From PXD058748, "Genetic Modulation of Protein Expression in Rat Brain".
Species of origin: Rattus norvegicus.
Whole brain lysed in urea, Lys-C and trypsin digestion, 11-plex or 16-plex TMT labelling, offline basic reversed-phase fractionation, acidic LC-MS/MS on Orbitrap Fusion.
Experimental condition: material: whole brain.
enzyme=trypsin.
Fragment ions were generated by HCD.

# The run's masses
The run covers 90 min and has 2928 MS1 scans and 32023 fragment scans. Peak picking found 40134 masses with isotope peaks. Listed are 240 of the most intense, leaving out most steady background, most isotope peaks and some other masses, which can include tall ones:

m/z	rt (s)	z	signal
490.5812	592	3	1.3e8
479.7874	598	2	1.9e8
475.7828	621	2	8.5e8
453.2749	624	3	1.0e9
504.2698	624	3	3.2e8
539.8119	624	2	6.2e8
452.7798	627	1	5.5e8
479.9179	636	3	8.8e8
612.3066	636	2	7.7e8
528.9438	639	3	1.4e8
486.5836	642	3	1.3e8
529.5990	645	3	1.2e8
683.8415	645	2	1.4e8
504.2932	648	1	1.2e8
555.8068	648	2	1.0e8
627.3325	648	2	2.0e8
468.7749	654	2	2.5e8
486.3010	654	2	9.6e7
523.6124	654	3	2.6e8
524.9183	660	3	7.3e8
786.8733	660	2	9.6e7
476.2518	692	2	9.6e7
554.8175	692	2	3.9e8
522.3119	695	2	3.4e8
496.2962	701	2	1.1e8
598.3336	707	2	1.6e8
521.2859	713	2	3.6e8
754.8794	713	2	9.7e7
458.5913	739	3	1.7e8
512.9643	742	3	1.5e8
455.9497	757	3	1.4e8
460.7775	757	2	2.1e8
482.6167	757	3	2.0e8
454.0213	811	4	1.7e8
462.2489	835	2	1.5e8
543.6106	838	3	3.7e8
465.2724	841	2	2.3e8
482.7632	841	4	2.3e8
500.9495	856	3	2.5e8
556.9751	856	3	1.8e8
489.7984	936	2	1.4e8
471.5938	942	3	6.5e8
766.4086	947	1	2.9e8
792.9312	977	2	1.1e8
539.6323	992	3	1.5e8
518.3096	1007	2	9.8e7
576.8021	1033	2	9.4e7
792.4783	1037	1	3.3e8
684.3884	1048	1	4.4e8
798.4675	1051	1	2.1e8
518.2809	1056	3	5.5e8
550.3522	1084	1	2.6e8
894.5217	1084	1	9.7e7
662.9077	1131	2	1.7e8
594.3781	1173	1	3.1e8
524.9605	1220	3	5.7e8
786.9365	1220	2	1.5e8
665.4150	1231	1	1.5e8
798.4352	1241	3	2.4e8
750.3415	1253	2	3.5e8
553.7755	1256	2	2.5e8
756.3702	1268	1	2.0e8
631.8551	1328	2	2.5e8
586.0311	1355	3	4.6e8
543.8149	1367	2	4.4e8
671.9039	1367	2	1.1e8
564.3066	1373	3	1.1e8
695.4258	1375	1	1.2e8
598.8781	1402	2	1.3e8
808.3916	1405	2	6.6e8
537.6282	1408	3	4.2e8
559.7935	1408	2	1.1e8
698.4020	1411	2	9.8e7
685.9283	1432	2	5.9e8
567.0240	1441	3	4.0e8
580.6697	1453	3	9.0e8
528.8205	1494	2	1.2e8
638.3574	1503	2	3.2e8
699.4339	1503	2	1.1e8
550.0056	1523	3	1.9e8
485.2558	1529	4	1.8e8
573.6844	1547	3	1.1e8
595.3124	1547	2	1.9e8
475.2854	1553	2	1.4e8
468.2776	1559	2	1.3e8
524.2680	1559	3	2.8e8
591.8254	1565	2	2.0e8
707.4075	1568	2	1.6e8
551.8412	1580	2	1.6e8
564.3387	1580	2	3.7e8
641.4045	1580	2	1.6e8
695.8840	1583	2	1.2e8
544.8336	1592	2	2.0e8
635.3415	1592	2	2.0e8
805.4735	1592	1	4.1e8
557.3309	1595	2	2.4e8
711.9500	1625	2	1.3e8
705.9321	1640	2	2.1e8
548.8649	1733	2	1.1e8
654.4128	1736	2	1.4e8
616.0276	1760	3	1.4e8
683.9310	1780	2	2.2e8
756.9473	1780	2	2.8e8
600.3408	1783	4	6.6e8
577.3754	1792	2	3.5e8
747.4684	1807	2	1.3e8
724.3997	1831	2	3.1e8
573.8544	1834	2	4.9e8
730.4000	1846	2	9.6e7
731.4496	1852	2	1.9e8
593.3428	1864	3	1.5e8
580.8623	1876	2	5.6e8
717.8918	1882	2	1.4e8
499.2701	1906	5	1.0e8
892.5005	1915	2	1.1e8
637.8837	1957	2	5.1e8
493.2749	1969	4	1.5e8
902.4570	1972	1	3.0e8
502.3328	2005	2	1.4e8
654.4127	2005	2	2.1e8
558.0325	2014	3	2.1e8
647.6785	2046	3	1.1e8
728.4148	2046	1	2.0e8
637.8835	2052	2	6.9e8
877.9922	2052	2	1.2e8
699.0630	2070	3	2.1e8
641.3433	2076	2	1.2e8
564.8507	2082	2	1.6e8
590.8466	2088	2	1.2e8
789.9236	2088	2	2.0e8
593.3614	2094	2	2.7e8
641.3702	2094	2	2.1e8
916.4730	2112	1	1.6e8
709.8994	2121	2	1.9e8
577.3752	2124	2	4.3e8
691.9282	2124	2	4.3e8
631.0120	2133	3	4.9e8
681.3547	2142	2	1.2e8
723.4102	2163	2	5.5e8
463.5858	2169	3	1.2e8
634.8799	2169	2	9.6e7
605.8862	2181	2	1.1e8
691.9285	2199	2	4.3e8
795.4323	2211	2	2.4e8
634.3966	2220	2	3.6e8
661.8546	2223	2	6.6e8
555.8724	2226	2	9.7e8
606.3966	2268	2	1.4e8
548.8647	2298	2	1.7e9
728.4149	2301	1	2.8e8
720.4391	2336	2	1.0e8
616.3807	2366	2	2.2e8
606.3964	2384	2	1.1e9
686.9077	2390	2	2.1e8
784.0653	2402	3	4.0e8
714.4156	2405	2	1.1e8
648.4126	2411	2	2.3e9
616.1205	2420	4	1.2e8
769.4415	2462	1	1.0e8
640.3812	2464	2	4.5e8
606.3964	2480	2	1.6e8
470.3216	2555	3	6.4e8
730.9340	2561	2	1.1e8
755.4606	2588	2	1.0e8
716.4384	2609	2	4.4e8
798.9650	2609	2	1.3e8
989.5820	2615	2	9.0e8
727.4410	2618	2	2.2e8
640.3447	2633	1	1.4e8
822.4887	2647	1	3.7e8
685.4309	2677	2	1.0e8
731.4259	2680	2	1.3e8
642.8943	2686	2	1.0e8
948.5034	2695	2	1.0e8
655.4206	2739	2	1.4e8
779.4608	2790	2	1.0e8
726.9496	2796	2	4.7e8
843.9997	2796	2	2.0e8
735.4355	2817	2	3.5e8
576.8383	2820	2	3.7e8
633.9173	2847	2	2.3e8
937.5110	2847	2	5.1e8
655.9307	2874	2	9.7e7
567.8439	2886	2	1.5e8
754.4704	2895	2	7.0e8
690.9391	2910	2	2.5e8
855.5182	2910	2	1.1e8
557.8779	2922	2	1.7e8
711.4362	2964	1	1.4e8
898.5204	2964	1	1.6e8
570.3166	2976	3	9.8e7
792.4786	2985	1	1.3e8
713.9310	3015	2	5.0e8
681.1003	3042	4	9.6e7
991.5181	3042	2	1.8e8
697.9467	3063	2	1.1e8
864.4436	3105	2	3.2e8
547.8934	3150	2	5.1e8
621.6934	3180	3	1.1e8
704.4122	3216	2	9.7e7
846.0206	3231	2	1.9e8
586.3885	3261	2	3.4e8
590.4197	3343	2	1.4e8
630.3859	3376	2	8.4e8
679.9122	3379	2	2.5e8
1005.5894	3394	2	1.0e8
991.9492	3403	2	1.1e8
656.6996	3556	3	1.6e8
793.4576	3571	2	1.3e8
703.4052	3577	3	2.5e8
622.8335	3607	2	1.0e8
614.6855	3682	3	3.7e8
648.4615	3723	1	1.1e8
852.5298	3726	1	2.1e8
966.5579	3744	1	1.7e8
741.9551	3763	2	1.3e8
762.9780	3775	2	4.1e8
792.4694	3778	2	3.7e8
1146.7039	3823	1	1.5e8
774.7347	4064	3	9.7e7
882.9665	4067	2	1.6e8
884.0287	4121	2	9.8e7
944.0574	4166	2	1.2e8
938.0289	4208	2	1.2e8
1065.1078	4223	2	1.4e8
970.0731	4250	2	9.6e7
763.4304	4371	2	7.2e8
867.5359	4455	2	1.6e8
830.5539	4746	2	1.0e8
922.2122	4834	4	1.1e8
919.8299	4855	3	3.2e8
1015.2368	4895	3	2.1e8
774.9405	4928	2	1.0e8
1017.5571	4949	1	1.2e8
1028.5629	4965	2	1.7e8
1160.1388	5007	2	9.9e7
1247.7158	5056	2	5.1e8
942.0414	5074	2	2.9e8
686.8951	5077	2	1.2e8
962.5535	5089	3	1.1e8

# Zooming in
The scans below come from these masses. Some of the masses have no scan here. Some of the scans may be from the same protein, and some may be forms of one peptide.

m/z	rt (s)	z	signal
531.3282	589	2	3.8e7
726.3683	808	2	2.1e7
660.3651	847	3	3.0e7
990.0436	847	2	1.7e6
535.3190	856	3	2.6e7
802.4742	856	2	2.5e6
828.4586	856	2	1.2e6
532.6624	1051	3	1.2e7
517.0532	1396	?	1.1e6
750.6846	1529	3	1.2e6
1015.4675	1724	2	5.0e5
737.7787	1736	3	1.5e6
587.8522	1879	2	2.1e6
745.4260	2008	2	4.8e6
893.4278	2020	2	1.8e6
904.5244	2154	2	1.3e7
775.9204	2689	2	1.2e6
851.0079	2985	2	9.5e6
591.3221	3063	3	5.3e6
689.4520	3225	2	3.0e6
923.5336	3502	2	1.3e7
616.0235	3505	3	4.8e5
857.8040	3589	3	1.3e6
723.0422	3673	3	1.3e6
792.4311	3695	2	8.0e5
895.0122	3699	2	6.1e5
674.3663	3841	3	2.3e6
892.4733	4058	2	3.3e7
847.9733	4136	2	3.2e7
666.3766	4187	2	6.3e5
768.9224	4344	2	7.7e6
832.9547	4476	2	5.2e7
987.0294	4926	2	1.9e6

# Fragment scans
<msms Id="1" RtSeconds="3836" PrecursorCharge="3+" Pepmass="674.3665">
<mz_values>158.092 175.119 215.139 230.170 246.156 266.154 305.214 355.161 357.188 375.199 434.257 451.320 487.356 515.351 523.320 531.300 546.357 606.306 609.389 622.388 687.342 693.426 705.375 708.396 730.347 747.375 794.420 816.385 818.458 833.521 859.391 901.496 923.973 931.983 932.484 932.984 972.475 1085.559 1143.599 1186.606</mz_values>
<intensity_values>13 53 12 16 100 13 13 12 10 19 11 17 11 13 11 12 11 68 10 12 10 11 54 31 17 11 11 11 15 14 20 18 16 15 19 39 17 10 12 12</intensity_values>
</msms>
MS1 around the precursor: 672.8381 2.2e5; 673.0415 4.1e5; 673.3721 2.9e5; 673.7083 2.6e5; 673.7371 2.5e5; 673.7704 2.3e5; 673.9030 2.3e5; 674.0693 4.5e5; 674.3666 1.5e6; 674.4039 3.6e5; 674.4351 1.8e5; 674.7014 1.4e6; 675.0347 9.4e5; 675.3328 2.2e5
Identified fragments: 158.092 [y_1-NH3]; 175.119 [y_1]; 215.139 [internal LT]; 246.156 [y_2]; 266.154 [y_4++]; 305.214 [intact tag]; 357.188 [y_3-H2O]; 375.199 [y_3]; 434.257 [b_1]; 531.300 [y_4]; 606.306 [b_3]; 705.375 [b_4]; 708.396 [y_12++]; 730.347 [y_6-NH3]; 747.375 [y_6]; 794.420 [y_14++]; 818.458 [b_5]; 859.391 [y_7-NH3]; 901.496 [b_6-H2O]; 972.475 [y_8-NH3]; 1085.559 [y_9-NH3]; 1186.606 [y_10-NH3]
Suggested sequence: (tmtpro)-EGDVLTLLESEREAR
Probability correct: 99%
Close rivals: -
Source protein: Small ribosomal subunit protein eS28 (Rps28, P62859)

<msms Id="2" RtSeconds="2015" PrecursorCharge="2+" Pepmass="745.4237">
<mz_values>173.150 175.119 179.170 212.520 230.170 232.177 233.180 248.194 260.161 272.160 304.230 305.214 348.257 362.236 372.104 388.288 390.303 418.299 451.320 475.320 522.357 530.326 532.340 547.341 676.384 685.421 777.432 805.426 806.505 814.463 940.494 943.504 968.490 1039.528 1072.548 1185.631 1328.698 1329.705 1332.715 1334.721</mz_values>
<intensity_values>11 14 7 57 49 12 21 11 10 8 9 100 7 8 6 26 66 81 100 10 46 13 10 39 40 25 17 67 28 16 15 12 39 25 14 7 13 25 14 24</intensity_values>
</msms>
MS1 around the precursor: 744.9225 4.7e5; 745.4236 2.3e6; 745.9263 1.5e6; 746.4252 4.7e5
Identified fragments: 305.214 [intact tag]; 390.303 [a_1]; 418.299 [b_1]; 451.320 [y_1]; 522.357 [y_2]; 547.341 [b_2]; 676.384 [b_3]; 685.421 [y_3]; 777.432 [a_4]; 805.426 [b_4]; 814.463 [y_4]; 940.494 [a_5]; 943.504 [y_5]; 968.490 [b_5]; 1039.528 [b_6]; 1072.548 [y_6]
Suggested sequence: (tmtpro)-IEEEYAK(tmtpro)
Probability correct: 80%
Close rivals: (tmtpro)-LEEEYAK(tmtpro) (prob. 20%)
Leucine and isoleucine cannot be told apart here.
Source protein: Growth arrest-specific protein 7 (Gas7, O55148)

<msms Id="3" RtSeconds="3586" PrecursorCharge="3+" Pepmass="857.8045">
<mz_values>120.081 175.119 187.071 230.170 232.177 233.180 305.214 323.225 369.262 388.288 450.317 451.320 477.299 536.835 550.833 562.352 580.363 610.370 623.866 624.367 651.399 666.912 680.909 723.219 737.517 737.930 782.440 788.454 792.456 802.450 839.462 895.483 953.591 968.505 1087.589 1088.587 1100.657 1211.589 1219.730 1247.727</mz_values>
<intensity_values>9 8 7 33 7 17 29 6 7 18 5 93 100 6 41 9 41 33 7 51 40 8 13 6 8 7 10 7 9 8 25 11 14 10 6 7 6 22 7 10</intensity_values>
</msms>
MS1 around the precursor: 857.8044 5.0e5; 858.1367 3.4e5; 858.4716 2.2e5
Identified fragments: 120.081 [imm F]; 187.071 [internal GE]; 305.214 [intact tag]; 369.262 [b_1++]; 451.320 [y_1]; 477.299 [b_3++]; 550.833 [b_4++]; 562.352 [y_2-H2O]; 580.363 [y_2]; 624.367 [b_5++]; 651.399 [y_3]; 680.909 [b_6++]; 737.517 [b_1]; 737.930 [b_8++]; 782.440 [y_4]; 802.450 [b_9++]; 839.462 [y_5]; 895.483 [b_11++]; 953.591 [b_3]; 968.505 [y_6]; 1100.657 [b_4]; 1211.589 [y_9]; 1219.730 [a_5]; 1247.727 [b_5]
Suggested sequence: (tmtpro)-K(tmtpro)TDFFIGGEEGMAEK(tmtpro)
Probability correct: 99%
Close rivals: -
Source protein: Nuclear migration protein nudC (Nudc, Q63525)

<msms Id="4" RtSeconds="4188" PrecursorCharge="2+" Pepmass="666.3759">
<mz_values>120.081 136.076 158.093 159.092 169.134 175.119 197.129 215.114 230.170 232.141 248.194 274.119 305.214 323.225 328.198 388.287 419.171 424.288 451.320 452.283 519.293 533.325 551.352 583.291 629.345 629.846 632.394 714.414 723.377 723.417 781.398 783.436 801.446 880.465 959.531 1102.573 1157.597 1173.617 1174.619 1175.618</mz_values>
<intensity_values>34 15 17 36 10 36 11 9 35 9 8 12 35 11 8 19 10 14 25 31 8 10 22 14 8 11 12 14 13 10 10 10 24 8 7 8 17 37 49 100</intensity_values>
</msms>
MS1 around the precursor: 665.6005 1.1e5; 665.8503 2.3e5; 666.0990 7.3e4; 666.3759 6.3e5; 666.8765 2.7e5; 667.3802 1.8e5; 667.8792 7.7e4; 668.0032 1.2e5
Identified fragments: 120.081 [imm F]; 136.076 [imm Y]; 158.093 [y_1-NH3]; 159.092 [imm W]; 175.119 [y_1]; 215.114 [y_2-NH3]; 232.141 [y_2]; 305.214 [intact tag]; 328.198 [y_3-NH3]; 424.288 [a_1]; 452.283 [b_1]; 551.352 [b_2]; 714.414 [b_3]; 781.398 [y_6]; 783.436 [b_4-H2O]; 801.446 [b_4]; 880.465 [y_7]
Suggested sequence: (tmtpro)-FVYSWIGR
Probability correct: 99%
Close rivals: -
Source protein: NADH dehydrogenase [ubiquinone] 1 alpha subcomplex subunit 9, mitochondrial (Ndufa9, Q5BK63)

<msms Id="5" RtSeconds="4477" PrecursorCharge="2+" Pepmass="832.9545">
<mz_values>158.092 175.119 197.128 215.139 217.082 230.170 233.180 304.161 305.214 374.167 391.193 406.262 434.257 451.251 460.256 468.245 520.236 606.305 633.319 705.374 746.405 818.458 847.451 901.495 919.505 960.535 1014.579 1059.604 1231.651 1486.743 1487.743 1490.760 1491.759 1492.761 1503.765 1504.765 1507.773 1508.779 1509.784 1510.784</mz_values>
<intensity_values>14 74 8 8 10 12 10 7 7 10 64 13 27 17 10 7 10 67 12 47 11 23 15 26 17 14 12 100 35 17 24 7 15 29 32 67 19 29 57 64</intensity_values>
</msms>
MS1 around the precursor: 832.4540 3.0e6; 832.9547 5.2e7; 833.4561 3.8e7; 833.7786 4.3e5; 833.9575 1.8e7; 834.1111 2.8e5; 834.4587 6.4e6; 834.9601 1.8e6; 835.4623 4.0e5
Compared with scan 1, this peptide measures about 356.18 Da lighter. Recurring here: that scan's b_1, b_3, b_4, b_5 and y_1. Shifted by that mass: that scan's y_6 to 391.193 (y_3 here).
Identified fragments: 158.092 [y_1-NH3]; 175.119 [y_1]; 197.128 [internal LT-H2O]; 215.139 [internal LT]; 217.082 [internal ES]; 304.161 [y_2]; 305.214 [intact tag]; 374.167 [y_3-NH3]; 391.193 [y_3]; 406.262 [a_1]; 434.257 [b_1]; 520.236 [y_4]; 606.305 [b_3]; 633.319 [y_5]; 705.374 [b_4]; 746.405 [y_6]; 818.458 [b_5]; 847.451 [y_7]; 901.495 [b_6-H2O]; 919.505 [b_6]; 960.535 [y_8]; 1014.579 [b_7-H2O]; 1059.604 [y_9]; 1231.651 [y_11]
Suggested sequence: (tmtpro)-EGDVLTLLESER
Probability correct: 99%
Close rivals: -
Source protein: Small ribosomal subunit protein eS28 (Rps28, P62859)

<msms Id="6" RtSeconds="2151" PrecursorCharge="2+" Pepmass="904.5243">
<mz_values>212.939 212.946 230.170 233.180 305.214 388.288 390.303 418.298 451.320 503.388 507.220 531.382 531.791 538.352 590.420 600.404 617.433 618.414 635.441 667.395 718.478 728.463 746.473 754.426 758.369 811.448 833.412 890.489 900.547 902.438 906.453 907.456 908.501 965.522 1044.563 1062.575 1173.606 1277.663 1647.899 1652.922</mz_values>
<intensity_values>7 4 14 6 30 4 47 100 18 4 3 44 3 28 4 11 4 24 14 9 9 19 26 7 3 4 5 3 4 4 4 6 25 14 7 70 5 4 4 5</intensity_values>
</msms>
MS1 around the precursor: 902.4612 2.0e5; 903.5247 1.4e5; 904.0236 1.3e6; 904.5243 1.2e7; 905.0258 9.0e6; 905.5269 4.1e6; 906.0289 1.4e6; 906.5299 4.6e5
Identified fragments: 305.214 [intact tag]; 390.303 [a_1]; 418.298 [b_1]; 451.320 [y_1]; 503.388 [a_2]; 531.382 [b_2]; 531.791 [y_8++]; 538.352 [y_2]; 590.420 [a_3]; 600.404 [b_3-H2O]; 618.414 [b_3]; 667.395 [y_3]; 718.478 [a_4]; 728.463 [b_4-H2O]; 746.473 [b_4]; 754.426 [y_4]; 811.448 [y_5]; 890.489 [y_6-H2O]; 900.547 [b_6]; 908.501 [y_6]; 965.522 [y_7]; 1044.563 [y_8-H2O]; 1062.575 [y_8]; 1173.606 [y_9-NH3]; 1277.663 [y_10]
Suggested sequence: (tmtpro)-IISQPGPGSESK(tmtpro)
Probability correct: 99%
Close rivals: -
Source protein: Protein piccolo (Pclo, Q9JKS6)

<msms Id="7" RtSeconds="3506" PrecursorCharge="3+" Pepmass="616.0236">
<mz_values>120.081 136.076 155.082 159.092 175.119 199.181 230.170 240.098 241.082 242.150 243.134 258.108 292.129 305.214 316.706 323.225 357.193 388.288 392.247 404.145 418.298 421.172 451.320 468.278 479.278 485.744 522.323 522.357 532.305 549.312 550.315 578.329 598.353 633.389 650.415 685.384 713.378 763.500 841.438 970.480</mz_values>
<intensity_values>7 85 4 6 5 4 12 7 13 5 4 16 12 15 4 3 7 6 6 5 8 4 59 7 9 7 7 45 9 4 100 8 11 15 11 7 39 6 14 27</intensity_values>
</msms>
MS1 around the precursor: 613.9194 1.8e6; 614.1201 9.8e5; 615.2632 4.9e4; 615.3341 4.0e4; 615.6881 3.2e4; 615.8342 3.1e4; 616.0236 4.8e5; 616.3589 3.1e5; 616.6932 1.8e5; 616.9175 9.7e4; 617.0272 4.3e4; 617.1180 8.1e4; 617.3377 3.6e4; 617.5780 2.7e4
Identified fragments: 136.076 [imm Y]; 240.098 [internal QE-H2O]; 242.150 [internal LQ]; 243.134 [internal EL]; 258.108 [internal QE]; 292.129 [internal YQ]; 305.214 [intact tag]; 392.247 [b_1]; 421.172 [internal YQE]; 451.320 [y_1]; 479.278 [b_2]; 522.323 [a_3]; 522.357 [y_2]; 532.305 [b_3-H2O]; 550.315 [b_3]; 633.389 [y_3-NH3]; 650.415 [y_3]; 685.384 [a_4]; 713.378 [b_4]; 763.500 [y_4]; 841.438 [b_5]; 970.480 [b_6]
Suggested sequence: (tmtpro)-SSAYQELLQAK(tmtpro)
Probability correct: 99%
Close rivals: -
Source protein: Regulator of G-protein signaling 7 (Rgs7, P49803)

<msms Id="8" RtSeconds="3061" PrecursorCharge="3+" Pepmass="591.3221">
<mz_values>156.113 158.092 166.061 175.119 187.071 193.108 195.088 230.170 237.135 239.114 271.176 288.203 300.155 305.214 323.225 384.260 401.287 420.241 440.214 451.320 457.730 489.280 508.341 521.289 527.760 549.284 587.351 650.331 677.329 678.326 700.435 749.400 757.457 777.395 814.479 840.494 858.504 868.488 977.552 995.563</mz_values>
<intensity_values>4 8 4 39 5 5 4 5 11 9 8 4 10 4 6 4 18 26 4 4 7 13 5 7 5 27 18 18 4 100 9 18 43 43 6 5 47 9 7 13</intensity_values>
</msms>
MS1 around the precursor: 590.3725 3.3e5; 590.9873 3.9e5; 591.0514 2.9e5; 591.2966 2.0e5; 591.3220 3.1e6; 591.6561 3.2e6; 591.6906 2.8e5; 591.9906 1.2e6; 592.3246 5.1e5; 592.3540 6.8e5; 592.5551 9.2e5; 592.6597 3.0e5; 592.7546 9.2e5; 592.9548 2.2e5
Identified fragments: 158.092 [y_1-NH3]; 175.119 [y_1]; 187.071 [internal GE]; 237.135 [internal VH]; 239.114 [internal HT]; 271.176 [y_2-NH3]; 288.203 [y_2]; 300.155 [internal LGE]; 305.214 [intact tag]; 384.260 [y_3-NH3]; 401.287 [y_3]; 420.241 [b_1]; 457.730 [b_5++]; 489.280 [y_9-H2O++]; 521.289 [a_2]; 527.760 [b_7-H2O++]; 549.284 [b_2]; 587.351 [y_5]; 650.331 [a_3]; 677.329 [b_10-H2O++]; 678.326 [b_3]; 700.435 [y_6]; 749.400 [a_4]; 757.457 [y_7]; 777.395 [b_4]; 840.494 [y_8-H2O]; 858.504 [y_8]; 977.552 [y_9-H2O]; 995.563 [y_9]
Suggested sequence: (tmtpro)-DEEVHTGLGELLR
Probability correct: 99%
Close rivals: -
Source protein: Serpin H1 (Serpinh1, A6I6G9)

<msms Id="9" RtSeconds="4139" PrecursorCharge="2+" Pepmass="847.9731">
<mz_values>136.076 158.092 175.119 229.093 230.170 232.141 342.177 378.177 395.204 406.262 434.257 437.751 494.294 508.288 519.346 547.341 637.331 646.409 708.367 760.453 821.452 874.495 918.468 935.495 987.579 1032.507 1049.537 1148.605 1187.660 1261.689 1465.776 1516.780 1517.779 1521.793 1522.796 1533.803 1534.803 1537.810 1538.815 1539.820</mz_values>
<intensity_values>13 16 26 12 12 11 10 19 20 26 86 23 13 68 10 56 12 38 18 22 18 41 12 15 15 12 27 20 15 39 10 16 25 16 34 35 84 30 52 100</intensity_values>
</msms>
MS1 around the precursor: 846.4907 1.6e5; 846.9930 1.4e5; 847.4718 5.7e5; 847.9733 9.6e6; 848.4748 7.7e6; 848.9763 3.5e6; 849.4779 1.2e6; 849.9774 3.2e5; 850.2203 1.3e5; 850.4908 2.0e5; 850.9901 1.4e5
Identified fragments: 136.076 [imm Y]; 158.092 [y_1-NH3]; 175.119 [y_1]; 229.093 [internal NN]; 232.141 [y_2]; 342.177 [internal NNL]; 378.177 [y_3-NH3]; 395.204 [y_3]; 406.262 [a_1]; 434.257 [b_1]; 508.288 [y_4]; 519.346 [a_2]; 547.341 [b_2]; 637.331 [y_5]; 646.409 [b_3]; 708.367 [y_6]; 760.453 [b_4]; 821.452 [y_7]; 874.495 [b_5]; 918.468 [y_8-NH3]; 935.495 [y_8]; 987.579 [b_6]; 1032.507 [y_9-NH3]; 1049.537 [y_9]; 1148.605 [y_10]; 1187.660 [b_8]; 1261.689 [y_11]
Suggested sequence: (tmtpro)-ELVNNLAEIYGR
Probability correct: 99%
Close rivals: -
Source protein: EH domain-containing protein 3 (Ehd3, Q8R491)

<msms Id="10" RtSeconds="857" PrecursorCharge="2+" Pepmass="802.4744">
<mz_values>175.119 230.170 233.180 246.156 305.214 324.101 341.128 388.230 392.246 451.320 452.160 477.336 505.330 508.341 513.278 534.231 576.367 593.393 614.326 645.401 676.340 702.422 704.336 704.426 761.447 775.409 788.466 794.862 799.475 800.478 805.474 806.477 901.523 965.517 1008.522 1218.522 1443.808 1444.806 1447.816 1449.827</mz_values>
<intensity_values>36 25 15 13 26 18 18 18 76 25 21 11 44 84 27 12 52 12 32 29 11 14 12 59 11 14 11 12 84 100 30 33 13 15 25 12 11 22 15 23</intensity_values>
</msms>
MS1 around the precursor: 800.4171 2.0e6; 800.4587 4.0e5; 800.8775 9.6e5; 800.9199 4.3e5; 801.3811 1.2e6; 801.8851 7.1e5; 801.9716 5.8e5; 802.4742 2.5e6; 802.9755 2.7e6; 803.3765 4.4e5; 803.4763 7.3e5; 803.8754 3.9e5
Identified fragments: 305.214 [intact tag]; 392.246 [b_1]; 451.320 [y_1]; 477.336 [a_2]; 505.330 [b_2]; 508.341 [y_2]; 576.367 [b_3]; 645.401 [y_3]; 702.422 [y_4]; 704.426 [b_4]; 799.475 [y_5]; 805.474 [b_5]
Suggested sequence: (tmtpro)-SLAQTPGHGK(tmtpro)
Probability correct: 99%
Close rivals: -
Source protein: Protein piccolo (Pclo, Q9JKS6)

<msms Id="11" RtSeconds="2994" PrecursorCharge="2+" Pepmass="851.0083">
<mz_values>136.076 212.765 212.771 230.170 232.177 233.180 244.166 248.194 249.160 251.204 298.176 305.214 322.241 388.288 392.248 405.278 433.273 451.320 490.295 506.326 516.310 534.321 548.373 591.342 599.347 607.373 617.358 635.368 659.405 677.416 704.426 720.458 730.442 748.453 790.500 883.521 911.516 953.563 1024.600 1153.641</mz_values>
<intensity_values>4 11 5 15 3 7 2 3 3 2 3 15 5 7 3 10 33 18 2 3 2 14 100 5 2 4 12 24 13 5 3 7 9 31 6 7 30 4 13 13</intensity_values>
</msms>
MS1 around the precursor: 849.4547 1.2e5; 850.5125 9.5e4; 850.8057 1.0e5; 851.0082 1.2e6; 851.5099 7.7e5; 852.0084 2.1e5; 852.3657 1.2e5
Identified fragments: 136.076 [imm Y]; 305.214 [intact tag]; 405.278 [a_1]; 433.273 [b_1]; 451.320 [y_1]; 506.326 [a_2]; 516.310 [b_2-H2O]; 534.321 [b_2]; 548.373 [y_2]; 607.373 [a_3]; 617.358 [b_3-H2O]; 635.368 [b_3]; 659.405 [y_3-H2O]; 677.416 [y_3]; 720.458 [a_4]; 730.442 [b_4-H2O]; 748.453 [b_4]; 790.500 [y_4]; 883.521 [a_5]; 911.516 [b_5]; 953.563 [y_5]; 1024.600 [b_6]; 1153.641 [b_7]
Suggested sequence: (tmtpro)-QTTLYLEPK(tmtpro)
Probability correct: 99%
Close rivals: -
Source protein: Protein piccolo (Pclo, Q9JKS6)

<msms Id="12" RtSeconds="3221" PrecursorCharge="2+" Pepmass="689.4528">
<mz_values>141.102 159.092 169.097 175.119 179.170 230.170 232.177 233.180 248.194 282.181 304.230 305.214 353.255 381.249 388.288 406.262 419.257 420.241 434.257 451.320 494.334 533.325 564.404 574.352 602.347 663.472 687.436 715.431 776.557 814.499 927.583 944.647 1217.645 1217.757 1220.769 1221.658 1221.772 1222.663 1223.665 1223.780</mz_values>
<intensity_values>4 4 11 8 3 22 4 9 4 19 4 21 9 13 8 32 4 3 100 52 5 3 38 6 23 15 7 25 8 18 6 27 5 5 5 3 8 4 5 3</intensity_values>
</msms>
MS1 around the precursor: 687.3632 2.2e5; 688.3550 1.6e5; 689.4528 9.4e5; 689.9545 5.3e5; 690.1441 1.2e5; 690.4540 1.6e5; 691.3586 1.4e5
Identified fragments: 141.102 [internal PA-CO]; 169.097 [internal PA]; 282.181 [internal PAL]; 305.214 [intact tag]; 381.249 [internal PALV]; 406.262 [a_1]; 434.257 [b_1]; 451.320 [y_1]; 494.334 [internal PALVL]; 564.404 [y_2]; 574.352 [a_3]; 602.347 [b_3]; 663.472 [y_3]; 687.436 [a_4]; 715.431 [b_4]; 776.557 [y_4]; 814.499 [b_5]; 927.583 [b_6]; 944.647 [y_6]
Suggested sequence: (tmtpro)-EPALVLK(tmtpro)
Probability correct: 98%
Close rivals: -
Source protein: protein-tyrosine-phosphatase (Ptprj, A0A0G2JXZ9)

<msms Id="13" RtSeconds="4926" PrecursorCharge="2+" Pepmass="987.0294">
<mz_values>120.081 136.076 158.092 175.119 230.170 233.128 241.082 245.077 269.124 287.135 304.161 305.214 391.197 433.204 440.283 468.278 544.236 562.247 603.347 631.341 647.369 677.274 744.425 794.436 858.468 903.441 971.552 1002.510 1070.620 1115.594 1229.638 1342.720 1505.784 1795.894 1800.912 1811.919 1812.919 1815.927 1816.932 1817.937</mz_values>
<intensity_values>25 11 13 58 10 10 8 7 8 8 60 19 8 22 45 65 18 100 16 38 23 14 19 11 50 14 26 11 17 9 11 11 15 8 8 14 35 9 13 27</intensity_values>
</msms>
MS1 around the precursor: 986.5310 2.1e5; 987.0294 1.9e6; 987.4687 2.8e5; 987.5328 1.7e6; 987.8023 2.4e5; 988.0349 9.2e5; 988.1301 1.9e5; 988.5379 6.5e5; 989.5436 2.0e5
Identified fragments: 136.076 [imm Y]; 158.092 [y_1-NH3]; 175.119 [y_1]; 245.077 [internal DE]; 287.135 [y_2-NH3]; 304.161 [y_2]; 305.214 [intact tag]; 391.197 [internal YLN]; 433.204 [y_3]; 440.283 [a_1]; 468.278 [b_1]; 544.236 [y_4-H2O]; 562.247 [y_4]; 603.347 [a_2]; 631.341 [b_2]; 677.274 [y_5]; 744.425 [b_3]; 858.468 [b_4]; 903.441 [y_7]; 971.552 [b_5]; 1002.510 [y_8]; 1070.620 [b_6]; 1115.594 [y_9]; 1229.638 [y_10]; 1342.720 [y_11]; 1505.784 [y_12]
Suggested sequence: (tmtpro)-YYLNLVLIDEEER
Probability correct: 99%
Close rivals: -
Source protein: Similar to Vacuolar protein sorting 26 homolog (VPS26 protein homolog), isoform CRA_a (Vps26b, M0R4K2)

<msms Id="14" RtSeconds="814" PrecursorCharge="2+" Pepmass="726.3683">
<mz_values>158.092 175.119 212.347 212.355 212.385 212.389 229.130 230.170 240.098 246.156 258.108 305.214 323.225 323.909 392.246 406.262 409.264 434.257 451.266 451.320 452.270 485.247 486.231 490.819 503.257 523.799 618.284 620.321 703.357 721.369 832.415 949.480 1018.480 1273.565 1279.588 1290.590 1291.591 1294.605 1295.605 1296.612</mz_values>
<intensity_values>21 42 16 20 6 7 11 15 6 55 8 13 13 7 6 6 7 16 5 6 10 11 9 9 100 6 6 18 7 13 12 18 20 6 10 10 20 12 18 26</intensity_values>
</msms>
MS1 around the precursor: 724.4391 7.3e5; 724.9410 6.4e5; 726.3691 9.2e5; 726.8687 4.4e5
Identified fragments: 158.092 [y_1-NH3]; 175.119 [y_1]; 229.130 [y_2-NH3]; 240.098 [internal QE-H2O]; 246.156 [y_2]; 258.108 [internal QE]; 305.214 [intact tag]; 406.262 [a_1]; 434.257 [b_1]; 485.247 [y_4-H2O]; 486.231 [y_4-NH3]; 503.257 [y_4]; 618.284 [y_5]; 620.321 [b_3]; 703.357 [b_4-H2O]; 721.369 [b_4]; 832.415 [y_7]; 949.480 [b_6]; 1018.480 [y_9]
Suggested sequence: (tmtpro)-EGETLDQEAR
Probability correct: 99%
Close rivals: -
Source protein: Microtubule-associated protein 1A (Map1a, P34926)

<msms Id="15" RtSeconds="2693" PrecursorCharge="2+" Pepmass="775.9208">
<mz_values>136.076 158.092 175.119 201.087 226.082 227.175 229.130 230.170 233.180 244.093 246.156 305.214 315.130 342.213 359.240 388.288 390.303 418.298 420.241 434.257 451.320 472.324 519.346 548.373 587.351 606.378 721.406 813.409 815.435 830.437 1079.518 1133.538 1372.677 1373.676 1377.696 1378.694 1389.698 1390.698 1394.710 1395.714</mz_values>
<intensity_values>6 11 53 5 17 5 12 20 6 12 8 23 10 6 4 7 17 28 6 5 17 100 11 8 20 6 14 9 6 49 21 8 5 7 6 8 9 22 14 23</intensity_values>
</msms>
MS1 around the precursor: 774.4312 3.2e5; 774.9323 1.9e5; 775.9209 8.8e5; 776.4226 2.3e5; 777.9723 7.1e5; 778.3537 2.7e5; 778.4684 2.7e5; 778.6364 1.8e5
Identified fragments: 158.092 [y_1-NH3]; 175.119 [y_1]; 226.082 [internal NE-H2O]; 227.175 [internal LL]; 229.130 [y_2-NH3]; 244.093 [internal NE]; 246.156 [y_2]; 305.214 [intact tag]; 342.213 [y_3-NH3]; 359.240 [y_3]; 390.303 [a_1]; 418.298 [b_1]; 472.324 [y_4]; 519.346 [b_2]; 587.351 [y_5]; 606.378 [b_3]; 721.406 [b_4]; 813.409 [y_7-NH3]; 830.437 [y_7]; 1079.518 [b_7]; 1133.538 [y_10]
Suggested sequence: (tmtpro)-LTSDNEDLLAR
Probability correct: 99%
Close rivals: -
Source protein: GRIP and coiled-coil domain-containing protein 2 (Gcc2, D3ZZL9)

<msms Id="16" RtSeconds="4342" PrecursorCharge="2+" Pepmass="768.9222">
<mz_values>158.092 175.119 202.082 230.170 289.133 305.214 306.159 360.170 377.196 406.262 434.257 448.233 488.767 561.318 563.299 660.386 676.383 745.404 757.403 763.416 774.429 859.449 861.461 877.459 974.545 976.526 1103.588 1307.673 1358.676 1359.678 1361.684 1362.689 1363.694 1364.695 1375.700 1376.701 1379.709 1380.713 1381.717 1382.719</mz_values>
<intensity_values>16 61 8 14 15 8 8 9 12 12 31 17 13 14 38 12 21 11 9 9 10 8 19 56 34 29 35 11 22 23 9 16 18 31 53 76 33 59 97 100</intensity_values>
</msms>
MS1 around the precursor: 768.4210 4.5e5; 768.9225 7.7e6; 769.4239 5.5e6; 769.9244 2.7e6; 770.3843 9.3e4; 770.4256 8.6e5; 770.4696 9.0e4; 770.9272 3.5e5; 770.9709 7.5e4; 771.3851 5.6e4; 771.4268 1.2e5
Identified fragments: 158.092 [y_1-NH3]; 175.119 [y_1]; 202.082 [internal SN]; 289.133 [y_2-NH3]; 305.214 [intact tag]; 306.159 [y_2]; 360.170 [y_3-NH3]; 377.196 [y_3]; 406.262 [a_1]; 434.257 [b_1]; 448.233 [y_4]; 561.318 [y_5]; 563.299 [b_2]; 660.386 [y_6]; 676.383 [b_3]; 745.404 [b_4-H2O]; 757.403 [y_7-NH3]; 763.416 [b_4]; 774.429 [y_7]; 859.449 [b_5-H2O]; 861.461 [y_8]; 877.459 [b_5]; 974.545 [y_9]; 976.526 [b_6]; 1103.588 [y_10]
Suggested sequence: (tmtpro)-EELSNVLAAMR
Probability correct: 99%
Close rivals: -
Source protein: Large ribosomal subunit protein eL36 (Rpl36, P39032)

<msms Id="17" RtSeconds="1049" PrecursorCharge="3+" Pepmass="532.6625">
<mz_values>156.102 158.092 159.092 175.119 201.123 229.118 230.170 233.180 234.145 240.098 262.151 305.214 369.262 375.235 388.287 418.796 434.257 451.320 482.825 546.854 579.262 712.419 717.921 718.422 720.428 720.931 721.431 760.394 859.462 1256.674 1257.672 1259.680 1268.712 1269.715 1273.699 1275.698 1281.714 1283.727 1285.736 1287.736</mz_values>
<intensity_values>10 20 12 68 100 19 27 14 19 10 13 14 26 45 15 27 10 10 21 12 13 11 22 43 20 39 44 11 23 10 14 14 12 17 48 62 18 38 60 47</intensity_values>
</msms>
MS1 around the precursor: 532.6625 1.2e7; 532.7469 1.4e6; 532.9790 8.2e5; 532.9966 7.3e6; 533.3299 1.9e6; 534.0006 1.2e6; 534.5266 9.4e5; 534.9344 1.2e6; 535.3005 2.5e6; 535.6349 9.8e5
Identified fragments: 158.092 [y_1-NH3]; 175.119 [y_1]; 262.151 [y_2]; 305.214 [intact tag]; 369.262 [b_1++]; 375.235 [y_3]; 418.796 [b_2++]; 482.825 [b_3++]; 546.854 [b_4++]; 760.394 [y_6]; 859.462 [y_7]
Suggested sequence: (tmtpro)-K(tmtpro)VQQELSR
Probability correct: 99%
Close rivals: -
Source protein: Glutathione synthetase (Gss, P46413)

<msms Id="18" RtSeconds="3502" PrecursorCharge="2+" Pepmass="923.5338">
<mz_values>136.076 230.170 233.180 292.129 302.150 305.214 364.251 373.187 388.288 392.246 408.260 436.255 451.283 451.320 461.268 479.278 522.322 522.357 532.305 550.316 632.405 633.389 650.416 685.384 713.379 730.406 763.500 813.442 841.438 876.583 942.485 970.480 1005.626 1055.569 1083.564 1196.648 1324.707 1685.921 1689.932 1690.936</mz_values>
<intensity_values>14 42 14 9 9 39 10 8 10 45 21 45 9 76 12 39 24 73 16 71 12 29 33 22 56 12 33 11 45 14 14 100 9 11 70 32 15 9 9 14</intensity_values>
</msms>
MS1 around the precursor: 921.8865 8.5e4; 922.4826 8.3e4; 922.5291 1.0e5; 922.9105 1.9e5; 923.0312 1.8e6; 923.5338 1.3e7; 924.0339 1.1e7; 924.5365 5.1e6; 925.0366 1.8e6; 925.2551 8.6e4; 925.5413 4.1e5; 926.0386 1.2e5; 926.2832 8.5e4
The same neutral mass as scan 7, in a different charge state and at about the same time. Shared peaks include scan 7's b_3, b_4, b_5, b_6, y_1, y_2, y_3 and y_4.
Identified fragments: 136.076 [imm Y]; 292.129 [internal YQ]; 305.214 [intact tag]; 364.251 [a_1]; 392.246 [b_1]; 451.283 [a_2]; 451.320 [y_1]; 461.268 [b_2-H2O]; 479.278 [b_2]; 522.322 [a_3]; 522.357 [y_2]; 532.305 [b_3-H2O]; 550.316 [b_3]; 632.405 [y_3-H2O]; 633.389 [y_3-NH3]; 650.416 [y_3]; 685.384 [a_4]; 713.379 [b_4]; 763.500 [y_4]; 813.442 [a_5]; 841.438 [b_5]; 876.583 [y_5]; 942.485 [a_6]; 970.480 [b_6]; 1005.626 [y_6]; 1055.569 [a_7]; 1083.564 [b_7]; 1196.648 [b_8]; 1324.707 [b_9]
Suggested sequence: (tmtpro)-SSAYQELLQAK(tmtpro)
Probability correct: 99%
Close rivals: -
Source protein: Regulator of G-protein signaling 7 (Rgs7, P49803)

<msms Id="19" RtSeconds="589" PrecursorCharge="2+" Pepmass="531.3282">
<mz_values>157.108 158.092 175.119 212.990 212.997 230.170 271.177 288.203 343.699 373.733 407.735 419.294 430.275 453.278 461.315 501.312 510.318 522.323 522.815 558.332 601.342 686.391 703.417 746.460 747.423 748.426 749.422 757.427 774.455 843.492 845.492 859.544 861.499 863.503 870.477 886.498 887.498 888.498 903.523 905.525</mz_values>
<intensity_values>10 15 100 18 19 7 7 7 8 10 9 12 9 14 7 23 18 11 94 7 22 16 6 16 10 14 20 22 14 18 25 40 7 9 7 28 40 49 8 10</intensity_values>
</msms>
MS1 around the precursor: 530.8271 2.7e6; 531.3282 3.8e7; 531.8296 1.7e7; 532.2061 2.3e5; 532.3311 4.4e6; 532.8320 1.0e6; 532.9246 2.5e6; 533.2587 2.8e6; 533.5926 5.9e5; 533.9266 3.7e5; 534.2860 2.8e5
Identified fragments: 157.108 [y_1-H2O]; 158.092 [y_1-NH3]; 175.119 [y_1]; 271.177 [y_2-NH3]; 288.203 [y_2]; 343.699 [b_4-NH3++]; 461.315 [b_1]; 501.312 [b_2-NH3]; 522.323 [precursor-H2O++]; 522.815 [precursor-NH3++]; 558.332 [b_3-NH3]; 601.342 [y_6]; 686.391 [b_4-NH3]; 703.417 [b_4]; 746.460 [a_5]; 757.427 [b_5-NH3]; 774.455 [b_5]
Suggested sequence: (tmtpro)-RGGQALR
Probability correct: 95%
Close rivals: -
Source protein: Phosphoglycerate mutase 1 (Pgam1, P25113)

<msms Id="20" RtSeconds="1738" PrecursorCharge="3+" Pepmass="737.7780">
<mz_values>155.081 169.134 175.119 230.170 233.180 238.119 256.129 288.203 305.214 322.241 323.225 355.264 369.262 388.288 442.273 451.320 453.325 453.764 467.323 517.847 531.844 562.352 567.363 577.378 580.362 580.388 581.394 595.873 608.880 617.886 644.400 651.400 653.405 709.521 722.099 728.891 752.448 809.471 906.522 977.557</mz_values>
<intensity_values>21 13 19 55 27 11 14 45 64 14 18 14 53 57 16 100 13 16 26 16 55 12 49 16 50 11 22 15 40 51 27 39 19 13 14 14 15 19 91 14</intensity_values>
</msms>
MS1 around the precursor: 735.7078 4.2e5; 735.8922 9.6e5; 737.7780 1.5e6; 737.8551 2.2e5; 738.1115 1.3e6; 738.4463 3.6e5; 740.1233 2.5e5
Identified fragments: 155.081 [internal PG]; 238.119 [internal PGT-H2O]; 256.129 [internal PGT]; 305.214 [intact tag]; 369.262 [b_1++]; 451.320 [y_1]; 453.764 [y_6++]; 467.323 [b_3++]; 531.844 [b_4++]; 562.352 [y_2-H2O]; 567.363 [b_5++]; 580.362 [y_2]; 608.880 [b_6-H2O++]; 617.886 [b_6++]; 644.400 [b_7-H2O++]; 651.400 [y_3]; 653.405 [b_7++]; 709.521 [a_1]; 752.448 [y_4]; 809.471 [y_5]; 906.522 [y_6]; 977.557 [y_7]
Suggested sequence: (tmtpro)-K(tmtpro)PVEATAPGTAEK(tmtpro)
Probability correct: 99%
Close rivals: -
Source protein: Serpin H1 (Serpinh1, A6I6G9)

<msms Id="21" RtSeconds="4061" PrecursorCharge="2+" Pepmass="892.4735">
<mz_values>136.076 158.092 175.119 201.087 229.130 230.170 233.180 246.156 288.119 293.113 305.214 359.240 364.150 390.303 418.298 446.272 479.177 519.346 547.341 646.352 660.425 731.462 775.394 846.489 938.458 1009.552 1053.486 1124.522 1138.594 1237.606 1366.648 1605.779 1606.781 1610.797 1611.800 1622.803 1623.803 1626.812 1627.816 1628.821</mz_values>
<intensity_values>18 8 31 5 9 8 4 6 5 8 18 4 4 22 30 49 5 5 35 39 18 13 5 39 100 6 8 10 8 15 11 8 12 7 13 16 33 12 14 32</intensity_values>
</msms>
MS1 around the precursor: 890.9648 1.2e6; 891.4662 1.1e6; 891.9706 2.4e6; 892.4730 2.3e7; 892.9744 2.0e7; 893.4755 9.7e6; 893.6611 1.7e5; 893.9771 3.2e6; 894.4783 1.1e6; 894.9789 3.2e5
Identified fragments: 136.076 [imm Y]; 158.092 [y_1-NH3]; 175.119 [y_1]; 201.087 [internal EA]; 229.130 [y_2-NH3]; 246.156 [y_2]; 288.119 [internal AES]; 293.113 [internal YE]; 305.214 [intact tag]; 359.240 [y_3]; 364.150 [internal YEA]; 390.303 [a_1]; 418.298 [b_1]; 446.272 [y_4]; 479.177 [internal ADYE]; 519.346 [a_2]; 547.341 [b_2]; 646.352 [y_6]; 660.425 [b_3]; 731.462 [b_4]; 775.394 [y_7]; 846.489 [b_5]; 938.458 [y_8]; 1009.552 [b_6]; 1053.486 [y_9]; 1124.522 [y_10]; 1138.594 [b_7]; 1237.606 [y_11]; 1366.648 [y_12]
Suggested sequence: (tmtpro)-LELADYEAESLAR
Probability correct: 99%
Close rivals: -
Source protein: Regulator of G-protein signaling 7 (Rgs7, P49803)

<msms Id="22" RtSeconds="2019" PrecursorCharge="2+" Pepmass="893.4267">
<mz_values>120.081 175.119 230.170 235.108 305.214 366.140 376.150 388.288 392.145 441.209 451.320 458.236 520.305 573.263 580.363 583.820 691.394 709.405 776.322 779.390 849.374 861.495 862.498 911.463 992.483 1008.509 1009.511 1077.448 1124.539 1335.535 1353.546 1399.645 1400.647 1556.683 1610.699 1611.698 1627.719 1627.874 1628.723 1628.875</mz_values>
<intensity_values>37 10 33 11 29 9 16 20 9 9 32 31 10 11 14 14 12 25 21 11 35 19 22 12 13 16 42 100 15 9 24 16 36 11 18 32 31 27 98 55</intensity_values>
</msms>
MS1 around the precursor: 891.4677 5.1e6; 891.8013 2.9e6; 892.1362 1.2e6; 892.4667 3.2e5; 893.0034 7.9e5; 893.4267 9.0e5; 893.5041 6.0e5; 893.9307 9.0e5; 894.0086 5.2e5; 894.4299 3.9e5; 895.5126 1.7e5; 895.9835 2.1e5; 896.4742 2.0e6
Identified fragments: 120.081 [imm F]; 305.214 [intact tag]; 376.150 [b_3]; 392.145 [internal DFE]; 451.320 [y_1]; 458.236 [internal DRVS]; 580.363 [y_2]; 583.820 [y_7++]; 691.394 [y_3-H2O]; 709.405 [y_3]; 776.322 [b_6]; 779.390 [y_10++]; 911.463 [y_5]; 1077.448 [b_9]; 1335.535 [b_11]
Suggested sequence: (ac)-ADFEDRVSDEEK(tmtpro)
Probability correct: 99%
Close rivals: -
Source protein: F-actin-capping protein subunit alpha-1 (Capza1, B2GUZ5)

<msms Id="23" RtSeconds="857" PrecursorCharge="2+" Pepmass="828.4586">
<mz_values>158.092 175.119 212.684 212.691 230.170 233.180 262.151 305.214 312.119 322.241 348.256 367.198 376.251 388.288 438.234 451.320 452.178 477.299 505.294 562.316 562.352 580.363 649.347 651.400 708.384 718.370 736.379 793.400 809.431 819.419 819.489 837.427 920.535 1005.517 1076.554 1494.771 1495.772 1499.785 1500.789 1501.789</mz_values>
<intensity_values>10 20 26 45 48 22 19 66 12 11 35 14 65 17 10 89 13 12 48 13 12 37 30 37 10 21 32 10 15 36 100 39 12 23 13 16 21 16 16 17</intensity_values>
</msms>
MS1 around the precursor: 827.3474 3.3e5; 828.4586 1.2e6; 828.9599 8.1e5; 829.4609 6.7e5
Identified fragments: 305.214 [intact tag]; 348.256 [a_1]; 376.251 [b_1]; 451.320 [y_1]; 477.299 [a_2]; 505.294 [b_2]; 562.316 [b_3]; 562.352 [y_2-H2O]; 580.363 [y_2]; 649.347 [b_4]; 651.400 [y_3]; 708.384 [a_5]; 718.370 [b_5-H2O]; 736.379 [b_5]; 809.431 [a_6]; 819.419 [b_6-H2O]; 819.489 [y_5]; 837.427 [b_6]; 920.535 [y_6]; 1005.517 [b_8]; 1076.554 [b_9]
Suggested sequence: (tmtpro)-AEGSSTPAAEK(tmtpro)
Probability correct: 99%
Close rivals: -
Source protein: Sperm specific antigen 2 (Predicted) (Itprid2, A6HML6)

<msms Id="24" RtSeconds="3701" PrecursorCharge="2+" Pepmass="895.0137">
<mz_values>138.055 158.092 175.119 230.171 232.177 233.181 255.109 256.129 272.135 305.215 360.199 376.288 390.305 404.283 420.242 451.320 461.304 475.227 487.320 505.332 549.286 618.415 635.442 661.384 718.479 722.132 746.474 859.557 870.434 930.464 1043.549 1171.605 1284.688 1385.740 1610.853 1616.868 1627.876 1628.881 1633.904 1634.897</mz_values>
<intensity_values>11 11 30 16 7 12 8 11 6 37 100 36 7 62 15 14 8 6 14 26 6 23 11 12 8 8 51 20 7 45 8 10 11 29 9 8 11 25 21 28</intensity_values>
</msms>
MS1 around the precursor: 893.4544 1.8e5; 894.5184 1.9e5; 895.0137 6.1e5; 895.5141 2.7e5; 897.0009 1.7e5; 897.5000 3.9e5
Identified fragments: 158.092 [y_1-NH3]; 175.119 [y_1]; 256.129 [internal PAS]; 272.135 [y_2-NH3]; 305.215 [intact tag]; 360.199 [y_3]; 376.288 [a_1]; 404.283 [b_1]; 475.227 [y_4]; 487.320 [b_2-H2O]; 505.332 [b_2]; 618.415 [b_3]; 718.479 [a_4]; 746.474 [b_4]; 859.557 [b_5]; 930.464 [y_9]; 1043.549 [y_10]; 1171.605 [y_11]; 1284.688 [y_12]; 1385.740 [y_13]
Suggested sequence: (tmtpro)-VTLQIPASSLDANR
Probability correct: 99%
Close rivals: -
Source protein: Kinesin family member 13B (Kif13b, A0ABK0LK29)

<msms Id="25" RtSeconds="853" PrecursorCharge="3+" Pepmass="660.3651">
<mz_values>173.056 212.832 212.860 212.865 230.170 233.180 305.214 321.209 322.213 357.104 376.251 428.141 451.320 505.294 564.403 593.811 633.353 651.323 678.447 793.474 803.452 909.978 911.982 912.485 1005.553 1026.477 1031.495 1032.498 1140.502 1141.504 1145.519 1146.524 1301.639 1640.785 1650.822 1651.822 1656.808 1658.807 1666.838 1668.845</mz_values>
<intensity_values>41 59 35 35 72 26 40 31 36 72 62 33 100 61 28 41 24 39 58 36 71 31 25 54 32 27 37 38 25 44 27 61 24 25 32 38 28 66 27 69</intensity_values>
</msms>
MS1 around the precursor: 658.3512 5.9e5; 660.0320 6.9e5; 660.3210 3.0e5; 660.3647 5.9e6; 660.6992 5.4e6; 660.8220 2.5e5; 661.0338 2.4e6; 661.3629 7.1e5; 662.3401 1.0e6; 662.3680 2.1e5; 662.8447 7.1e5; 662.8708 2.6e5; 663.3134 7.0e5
Identified fragments: 305.214 [intact tag]; 376.251 [b_1]; 451.320 [y_1]; 505.294 [b_2]; 564.403 [y_2]; 593.811 [b_8++]; 633.353 [b_3]; 651.323 [b_9++]; 678.447 [y_3]; 793.474 [y_4]; 1005.553 [y_6]; 1301.639 [b_9]
Suggested sequence: (tmtpro)-AEQQGRPDDNLK(tmtpro)
Probability correct: 99%
Close rivals: -
Source protein: Adenylate kinase 5 (Ak5, A0A8I6GL77)

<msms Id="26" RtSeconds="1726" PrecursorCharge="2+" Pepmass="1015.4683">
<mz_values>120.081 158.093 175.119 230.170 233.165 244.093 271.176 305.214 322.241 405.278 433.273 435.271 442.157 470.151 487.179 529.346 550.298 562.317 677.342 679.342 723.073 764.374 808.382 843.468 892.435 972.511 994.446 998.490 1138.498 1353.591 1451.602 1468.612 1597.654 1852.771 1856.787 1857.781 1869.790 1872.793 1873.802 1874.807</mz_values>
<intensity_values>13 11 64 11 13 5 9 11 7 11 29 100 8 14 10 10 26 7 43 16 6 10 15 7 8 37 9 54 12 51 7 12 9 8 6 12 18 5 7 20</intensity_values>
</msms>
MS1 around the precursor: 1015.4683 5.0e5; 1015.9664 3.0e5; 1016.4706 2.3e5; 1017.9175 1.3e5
Identified fragments: 120.081 [imm F]; 158.093 [y_1-NH3]; 175.119 [y_1]; 271.176 [y_2-NH3]; 305.214 [intact tag]; 405.278 [a_1]; 433.273 [b_1]; 435.271 [y_3]; 550.298 [y_4]; 562.317 [b_2]; 677.342 [b_3]; 679.342 [y_5]; 764.374 [b_4]; 808.382 [y_6]; 892.435 [b_5]; 994.446 [y_8]; 1138.498 [y_10]; 1353.591 [y_12]; 1451.602 [y_13-NH3]; 1468.612 [y_13]; 1597.654 [y_14]
Suggested sequence: (tmtpro)-QEDSQGSGEEEDFIR
Probability correct: 99%
Close rivals: -
Source protein: Protein piccolo (Pclo, Q9JKS6)

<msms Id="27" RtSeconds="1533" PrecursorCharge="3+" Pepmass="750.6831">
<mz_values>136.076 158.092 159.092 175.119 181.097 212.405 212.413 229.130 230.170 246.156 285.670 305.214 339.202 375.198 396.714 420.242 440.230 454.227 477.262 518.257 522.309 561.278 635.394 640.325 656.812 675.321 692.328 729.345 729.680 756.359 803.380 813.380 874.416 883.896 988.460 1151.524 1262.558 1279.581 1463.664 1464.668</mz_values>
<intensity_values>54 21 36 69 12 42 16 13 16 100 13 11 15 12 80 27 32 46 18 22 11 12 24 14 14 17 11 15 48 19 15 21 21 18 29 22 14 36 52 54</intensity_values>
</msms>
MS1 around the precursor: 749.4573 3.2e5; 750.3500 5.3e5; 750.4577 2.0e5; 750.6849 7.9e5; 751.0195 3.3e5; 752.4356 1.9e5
Identified fragments: 136.076 [imm Y]; 158.092 [y_1-NH3]; 159.092 [imm W]; 175.119 [y_1]; 229.130 [y_2-NH3]; 246.156 [y_2]; 305.214 [intact tag]; 375.198 [y_3]; 420.242 [b_1]; 477.262 [b_2]; 561.278 [y_4]; 640.325 [b_3]; 675.321 [y_5]; 729.345 [precursor-CH4SO+++]; 803.380 [y_6]; 874.416 [y_7]; 988.460 [y_8]; 1151.524 [y_9]; 1262.558 [b_8]; 1279.581 [y_10]; 1463.664 [y_12]; 1464.668 [y_12 M+1]
Suggested sequence: (tmtpro)-DGYM(ox)PSQYNAQNWEAR
Probability correct: 90%
Close rivals: -
Source protein: Glutathione synthetase (Gss, P46413)

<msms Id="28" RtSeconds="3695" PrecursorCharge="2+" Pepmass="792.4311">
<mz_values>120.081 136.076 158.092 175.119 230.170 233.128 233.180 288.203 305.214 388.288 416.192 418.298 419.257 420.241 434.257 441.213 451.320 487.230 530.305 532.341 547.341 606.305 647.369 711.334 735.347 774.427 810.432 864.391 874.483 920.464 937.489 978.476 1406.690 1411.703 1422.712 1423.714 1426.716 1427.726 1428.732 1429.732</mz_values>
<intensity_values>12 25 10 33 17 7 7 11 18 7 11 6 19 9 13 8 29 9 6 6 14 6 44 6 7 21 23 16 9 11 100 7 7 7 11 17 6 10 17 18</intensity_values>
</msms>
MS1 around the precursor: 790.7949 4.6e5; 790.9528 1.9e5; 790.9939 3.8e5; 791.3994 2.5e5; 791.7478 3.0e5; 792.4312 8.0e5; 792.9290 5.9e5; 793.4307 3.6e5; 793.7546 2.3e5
Identified fragments: 120.081 [imm F]; 136.076 [imm Y]; 158.092 [y_1-NH3]; 175.119 [y_1]; 288.203 [y_2]; 305.214 [intact tag]; 416.192 [internal PFGN]; 419.257 [b_1]; 487.230 [internal PFGNA]; 530.305 [y_5]; 532.341 [b_2]; 647.369 [b_3]; 774.427 [y_7]; 810.432 [b_4]; 920.464 [y_8-NH3]; 937.489 [y_8]
Suggested sequence: (tmtpro)-NLDYPFGNALR
Probability correct: 99%
Close rivals: -
Source protein: N-acylethanolamine-hydrolyzing acid amidase (Naaa, Q5KTC7)

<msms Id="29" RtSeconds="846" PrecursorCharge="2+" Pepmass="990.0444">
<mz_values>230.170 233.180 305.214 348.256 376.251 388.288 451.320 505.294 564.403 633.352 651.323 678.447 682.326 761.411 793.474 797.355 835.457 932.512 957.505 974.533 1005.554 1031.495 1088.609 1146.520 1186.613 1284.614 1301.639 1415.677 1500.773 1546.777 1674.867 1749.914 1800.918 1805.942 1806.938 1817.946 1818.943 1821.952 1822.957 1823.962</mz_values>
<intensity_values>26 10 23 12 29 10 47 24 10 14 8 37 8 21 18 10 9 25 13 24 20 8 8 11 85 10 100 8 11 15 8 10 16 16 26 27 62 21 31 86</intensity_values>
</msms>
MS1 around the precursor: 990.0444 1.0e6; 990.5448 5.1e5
Same neutral mass as scan 25, in a different charge state and at about the same time. Recurring here: scan 25's b_3, b_9, b_9++, y_1, y_2, y_3, y_4 and y_6.
Identified fragments: 305.214 [intact tag]; 348.256 [a_1]; 376.251 [b_1]; 451.320 [y_1]; 505.294 [b_2]; 564.403 [y_2]; 633.352 [b_3]; 651.323 [b_9++]; 678.447 [y_3]; 761.411 [b_4]; 793.474 [y_4]; 957.505 [b_6-NH3]; 974.533 [b_6]; 1005.554 [y_6]; 1186.613 [b_8]; 1284.614 [b_9-NH3]; 1301.639 [b_9]; 1415.677 [b_10]
Suggested sequence: (tmtpro)-AEQQGRPDDNLK(tmtpro)
Probability correct: 99%
Close rivals: -
Source protein: Adenylate kinase 5 (Ak5, A0A8I6GL77)

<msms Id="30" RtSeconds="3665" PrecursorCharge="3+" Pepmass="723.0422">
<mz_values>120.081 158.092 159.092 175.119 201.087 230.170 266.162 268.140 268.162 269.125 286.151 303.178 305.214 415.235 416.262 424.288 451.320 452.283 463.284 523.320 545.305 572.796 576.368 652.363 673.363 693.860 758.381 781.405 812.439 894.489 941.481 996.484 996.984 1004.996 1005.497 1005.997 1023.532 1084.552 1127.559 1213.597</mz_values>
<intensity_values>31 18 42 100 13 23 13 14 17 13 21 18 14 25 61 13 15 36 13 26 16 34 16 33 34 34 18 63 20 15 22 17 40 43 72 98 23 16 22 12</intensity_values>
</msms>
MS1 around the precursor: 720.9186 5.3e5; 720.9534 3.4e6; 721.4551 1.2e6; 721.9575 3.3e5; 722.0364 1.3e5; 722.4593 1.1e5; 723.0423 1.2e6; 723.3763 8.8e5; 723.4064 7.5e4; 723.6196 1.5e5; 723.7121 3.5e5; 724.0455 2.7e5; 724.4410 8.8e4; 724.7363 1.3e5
Identified fragments: 120.081 [imm F]; 158.092 [y_1-NH3]; 159.092 [imm W]; 175.119 [y_1]; 201.087 [internal AE]; 286.151 [y_2-NH3]; 303.178 [y_2]; 305.214 [intact tag]; 415.235 [y_6++]; 416.262 [y_3]; 424.288 [a_1]; 452.283 [b_1]; 523.320 [b_2]; 545.305 [y_4]; 572.796 [y_8++]; 652.363 [b_3]; 673.363 [y_5]; 693.860 [y_10++]; 758.381 [y_11++]; 781.405 [b_4]; 812.439 [y_6-NH3]; 894.489 [b_5]; 941.481 [y_7-NH3]; 1023.532 [b_6]; 1127.559 [y_8-NH3]
Suggested sequence: (tmtpro)-FAEELEWERQEIQR
Probability correct: 99%
Close rivals: -
Source protein: Protein piccolo (Pclo, Q9JKS6)

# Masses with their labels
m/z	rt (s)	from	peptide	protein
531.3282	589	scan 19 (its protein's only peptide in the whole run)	(tmtpro)-RGGQALR	Pgam1 (rests on one peptide)
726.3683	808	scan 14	(tmtpro)-EGETLDQEAR	Map1a
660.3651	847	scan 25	(tmtpro)-AEQQGRPDDNLK(tmtpro)	Ak5
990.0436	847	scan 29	(tmtpro)-AEQQGRPDDNLK(tmtpro)	Ak5
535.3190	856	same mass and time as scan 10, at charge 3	(tmtpro)-SLAQTPGHGK(tmtpro)	Pclo
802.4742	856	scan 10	(tmtpro)-SLAQTPGHGK(tmtpro)	Pclo
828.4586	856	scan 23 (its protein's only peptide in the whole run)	(tmtpro)-AEGSSTPAAEK(tmtpro)	Itprid2 (rests on one peptide)
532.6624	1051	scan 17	(tmtpro)-K(tmtpro)VQQELSR	Gss
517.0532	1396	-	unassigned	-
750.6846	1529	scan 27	(tmtpro)-DGYM(ox)PSQYNAQNWEAR	Gss
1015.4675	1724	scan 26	(tmtpro)-QEDSQGSGEEEDFIR	Pclo
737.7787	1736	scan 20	(tmtpro)-K(tmtpro)PVEATAPGTAEK(tmtpro)	Serpinh1
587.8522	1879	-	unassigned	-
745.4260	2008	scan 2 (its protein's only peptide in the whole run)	(tmtpro)-IEEEYAK(tmtpro) (I or L uncertain)	Gas7 (rests on one peptide)
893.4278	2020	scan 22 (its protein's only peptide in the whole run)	(ac)-ADFEDRVSDEEK(tmtpro)	Capza1 (rests on one peptide)
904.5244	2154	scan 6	(tmtpro)-IISQPGPGSESK(tmtpro)	Pclo
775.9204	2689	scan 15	(tmtpro)-LTSDNEDLLAR	Gcc2
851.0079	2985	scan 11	(tmtpro)-QTTLYLEPK(tmtpro)	Pclo
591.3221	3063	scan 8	(tmtpro)-DEEVHTGLGELLR	Serpinh1
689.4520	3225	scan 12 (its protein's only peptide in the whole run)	(tmtpro)-EPALVLK(tmtpro)	Ptprj (rests on one peptide)
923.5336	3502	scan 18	(tmtpro)-SSAYQELLQAK(tmtpro)	Rgs7
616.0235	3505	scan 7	(tmtpro)-SSAYQELLQAK(tmtpro)	Rgs7
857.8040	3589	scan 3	(tmtpro)-K(tmtpro)TDFFIGGEEGMAEK(tmtpro)	Nudc
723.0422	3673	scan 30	(tmtpro)-FAEELEWERQEIQR	Pclo
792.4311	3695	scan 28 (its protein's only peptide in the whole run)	(tmtpro)-NLDYPFGNALR	Naaa (rests on one peptide)
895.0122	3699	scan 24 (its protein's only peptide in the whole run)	(tmtpro)-VTLQIPASSLDANR	Kif13b (rests on one peptide)
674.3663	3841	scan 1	(tmtpro)-EGDVLTLLESEREAR	Rps28
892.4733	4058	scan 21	(tmtpro)-LELADYEAESLAR	Rgs7
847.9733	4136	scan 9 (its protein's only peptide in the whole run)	(tmtpro)-ELVNNLAEIYGR	Ehd3 (rests on one peptide)
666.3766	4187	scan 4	(tmtpro)-FVYSWIGR	Ndufa9
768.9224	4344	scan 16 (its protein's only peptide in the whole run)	(tmtpro)-EELSNVLAAMR	Rpl36 (rests on one peptide)
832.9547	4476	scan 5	(tmtpro)-EGDVLTLLESER	Rps28
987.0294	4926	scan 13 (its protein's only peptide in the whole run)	(tmtpro)-YYLNLVLIDEEER	Vps26b (rests on one peptide)

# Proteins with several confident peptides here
- Scans 1 and 5: 2 peptides of Small ribosomal subunit protein eS28 (Rps28, P62859). These scans cover residues 52-66 of its 69 residues.
- Scans 6, 10, 11, 26 and 30: 5 peptides of Protein piccolo (Pclo, Q9JKS6). These scans cover residues 329-338, 781-792, 1490-1504, 3176-3189 and 3911-3919 of its 5085 residues.
- Scans 7, 18 and 21: 2 peptides of Regulator of G-protein signaling 7 (Rgs7, P49803). These scans cover residues 143-155 and 441-451 of its 477 residues.
- Scans 8 and 20: 2 peptides of Serpin H1 (Serpinh1, A6I6G9). These scans cover residues 22-34 and 103-115 of its 417 residues.
- Scans 17 and 27: 2 peptides of Glutathione synthetase (Gss, P46413). These scans cover residues 268-283 and 306-313 of its 474 residues.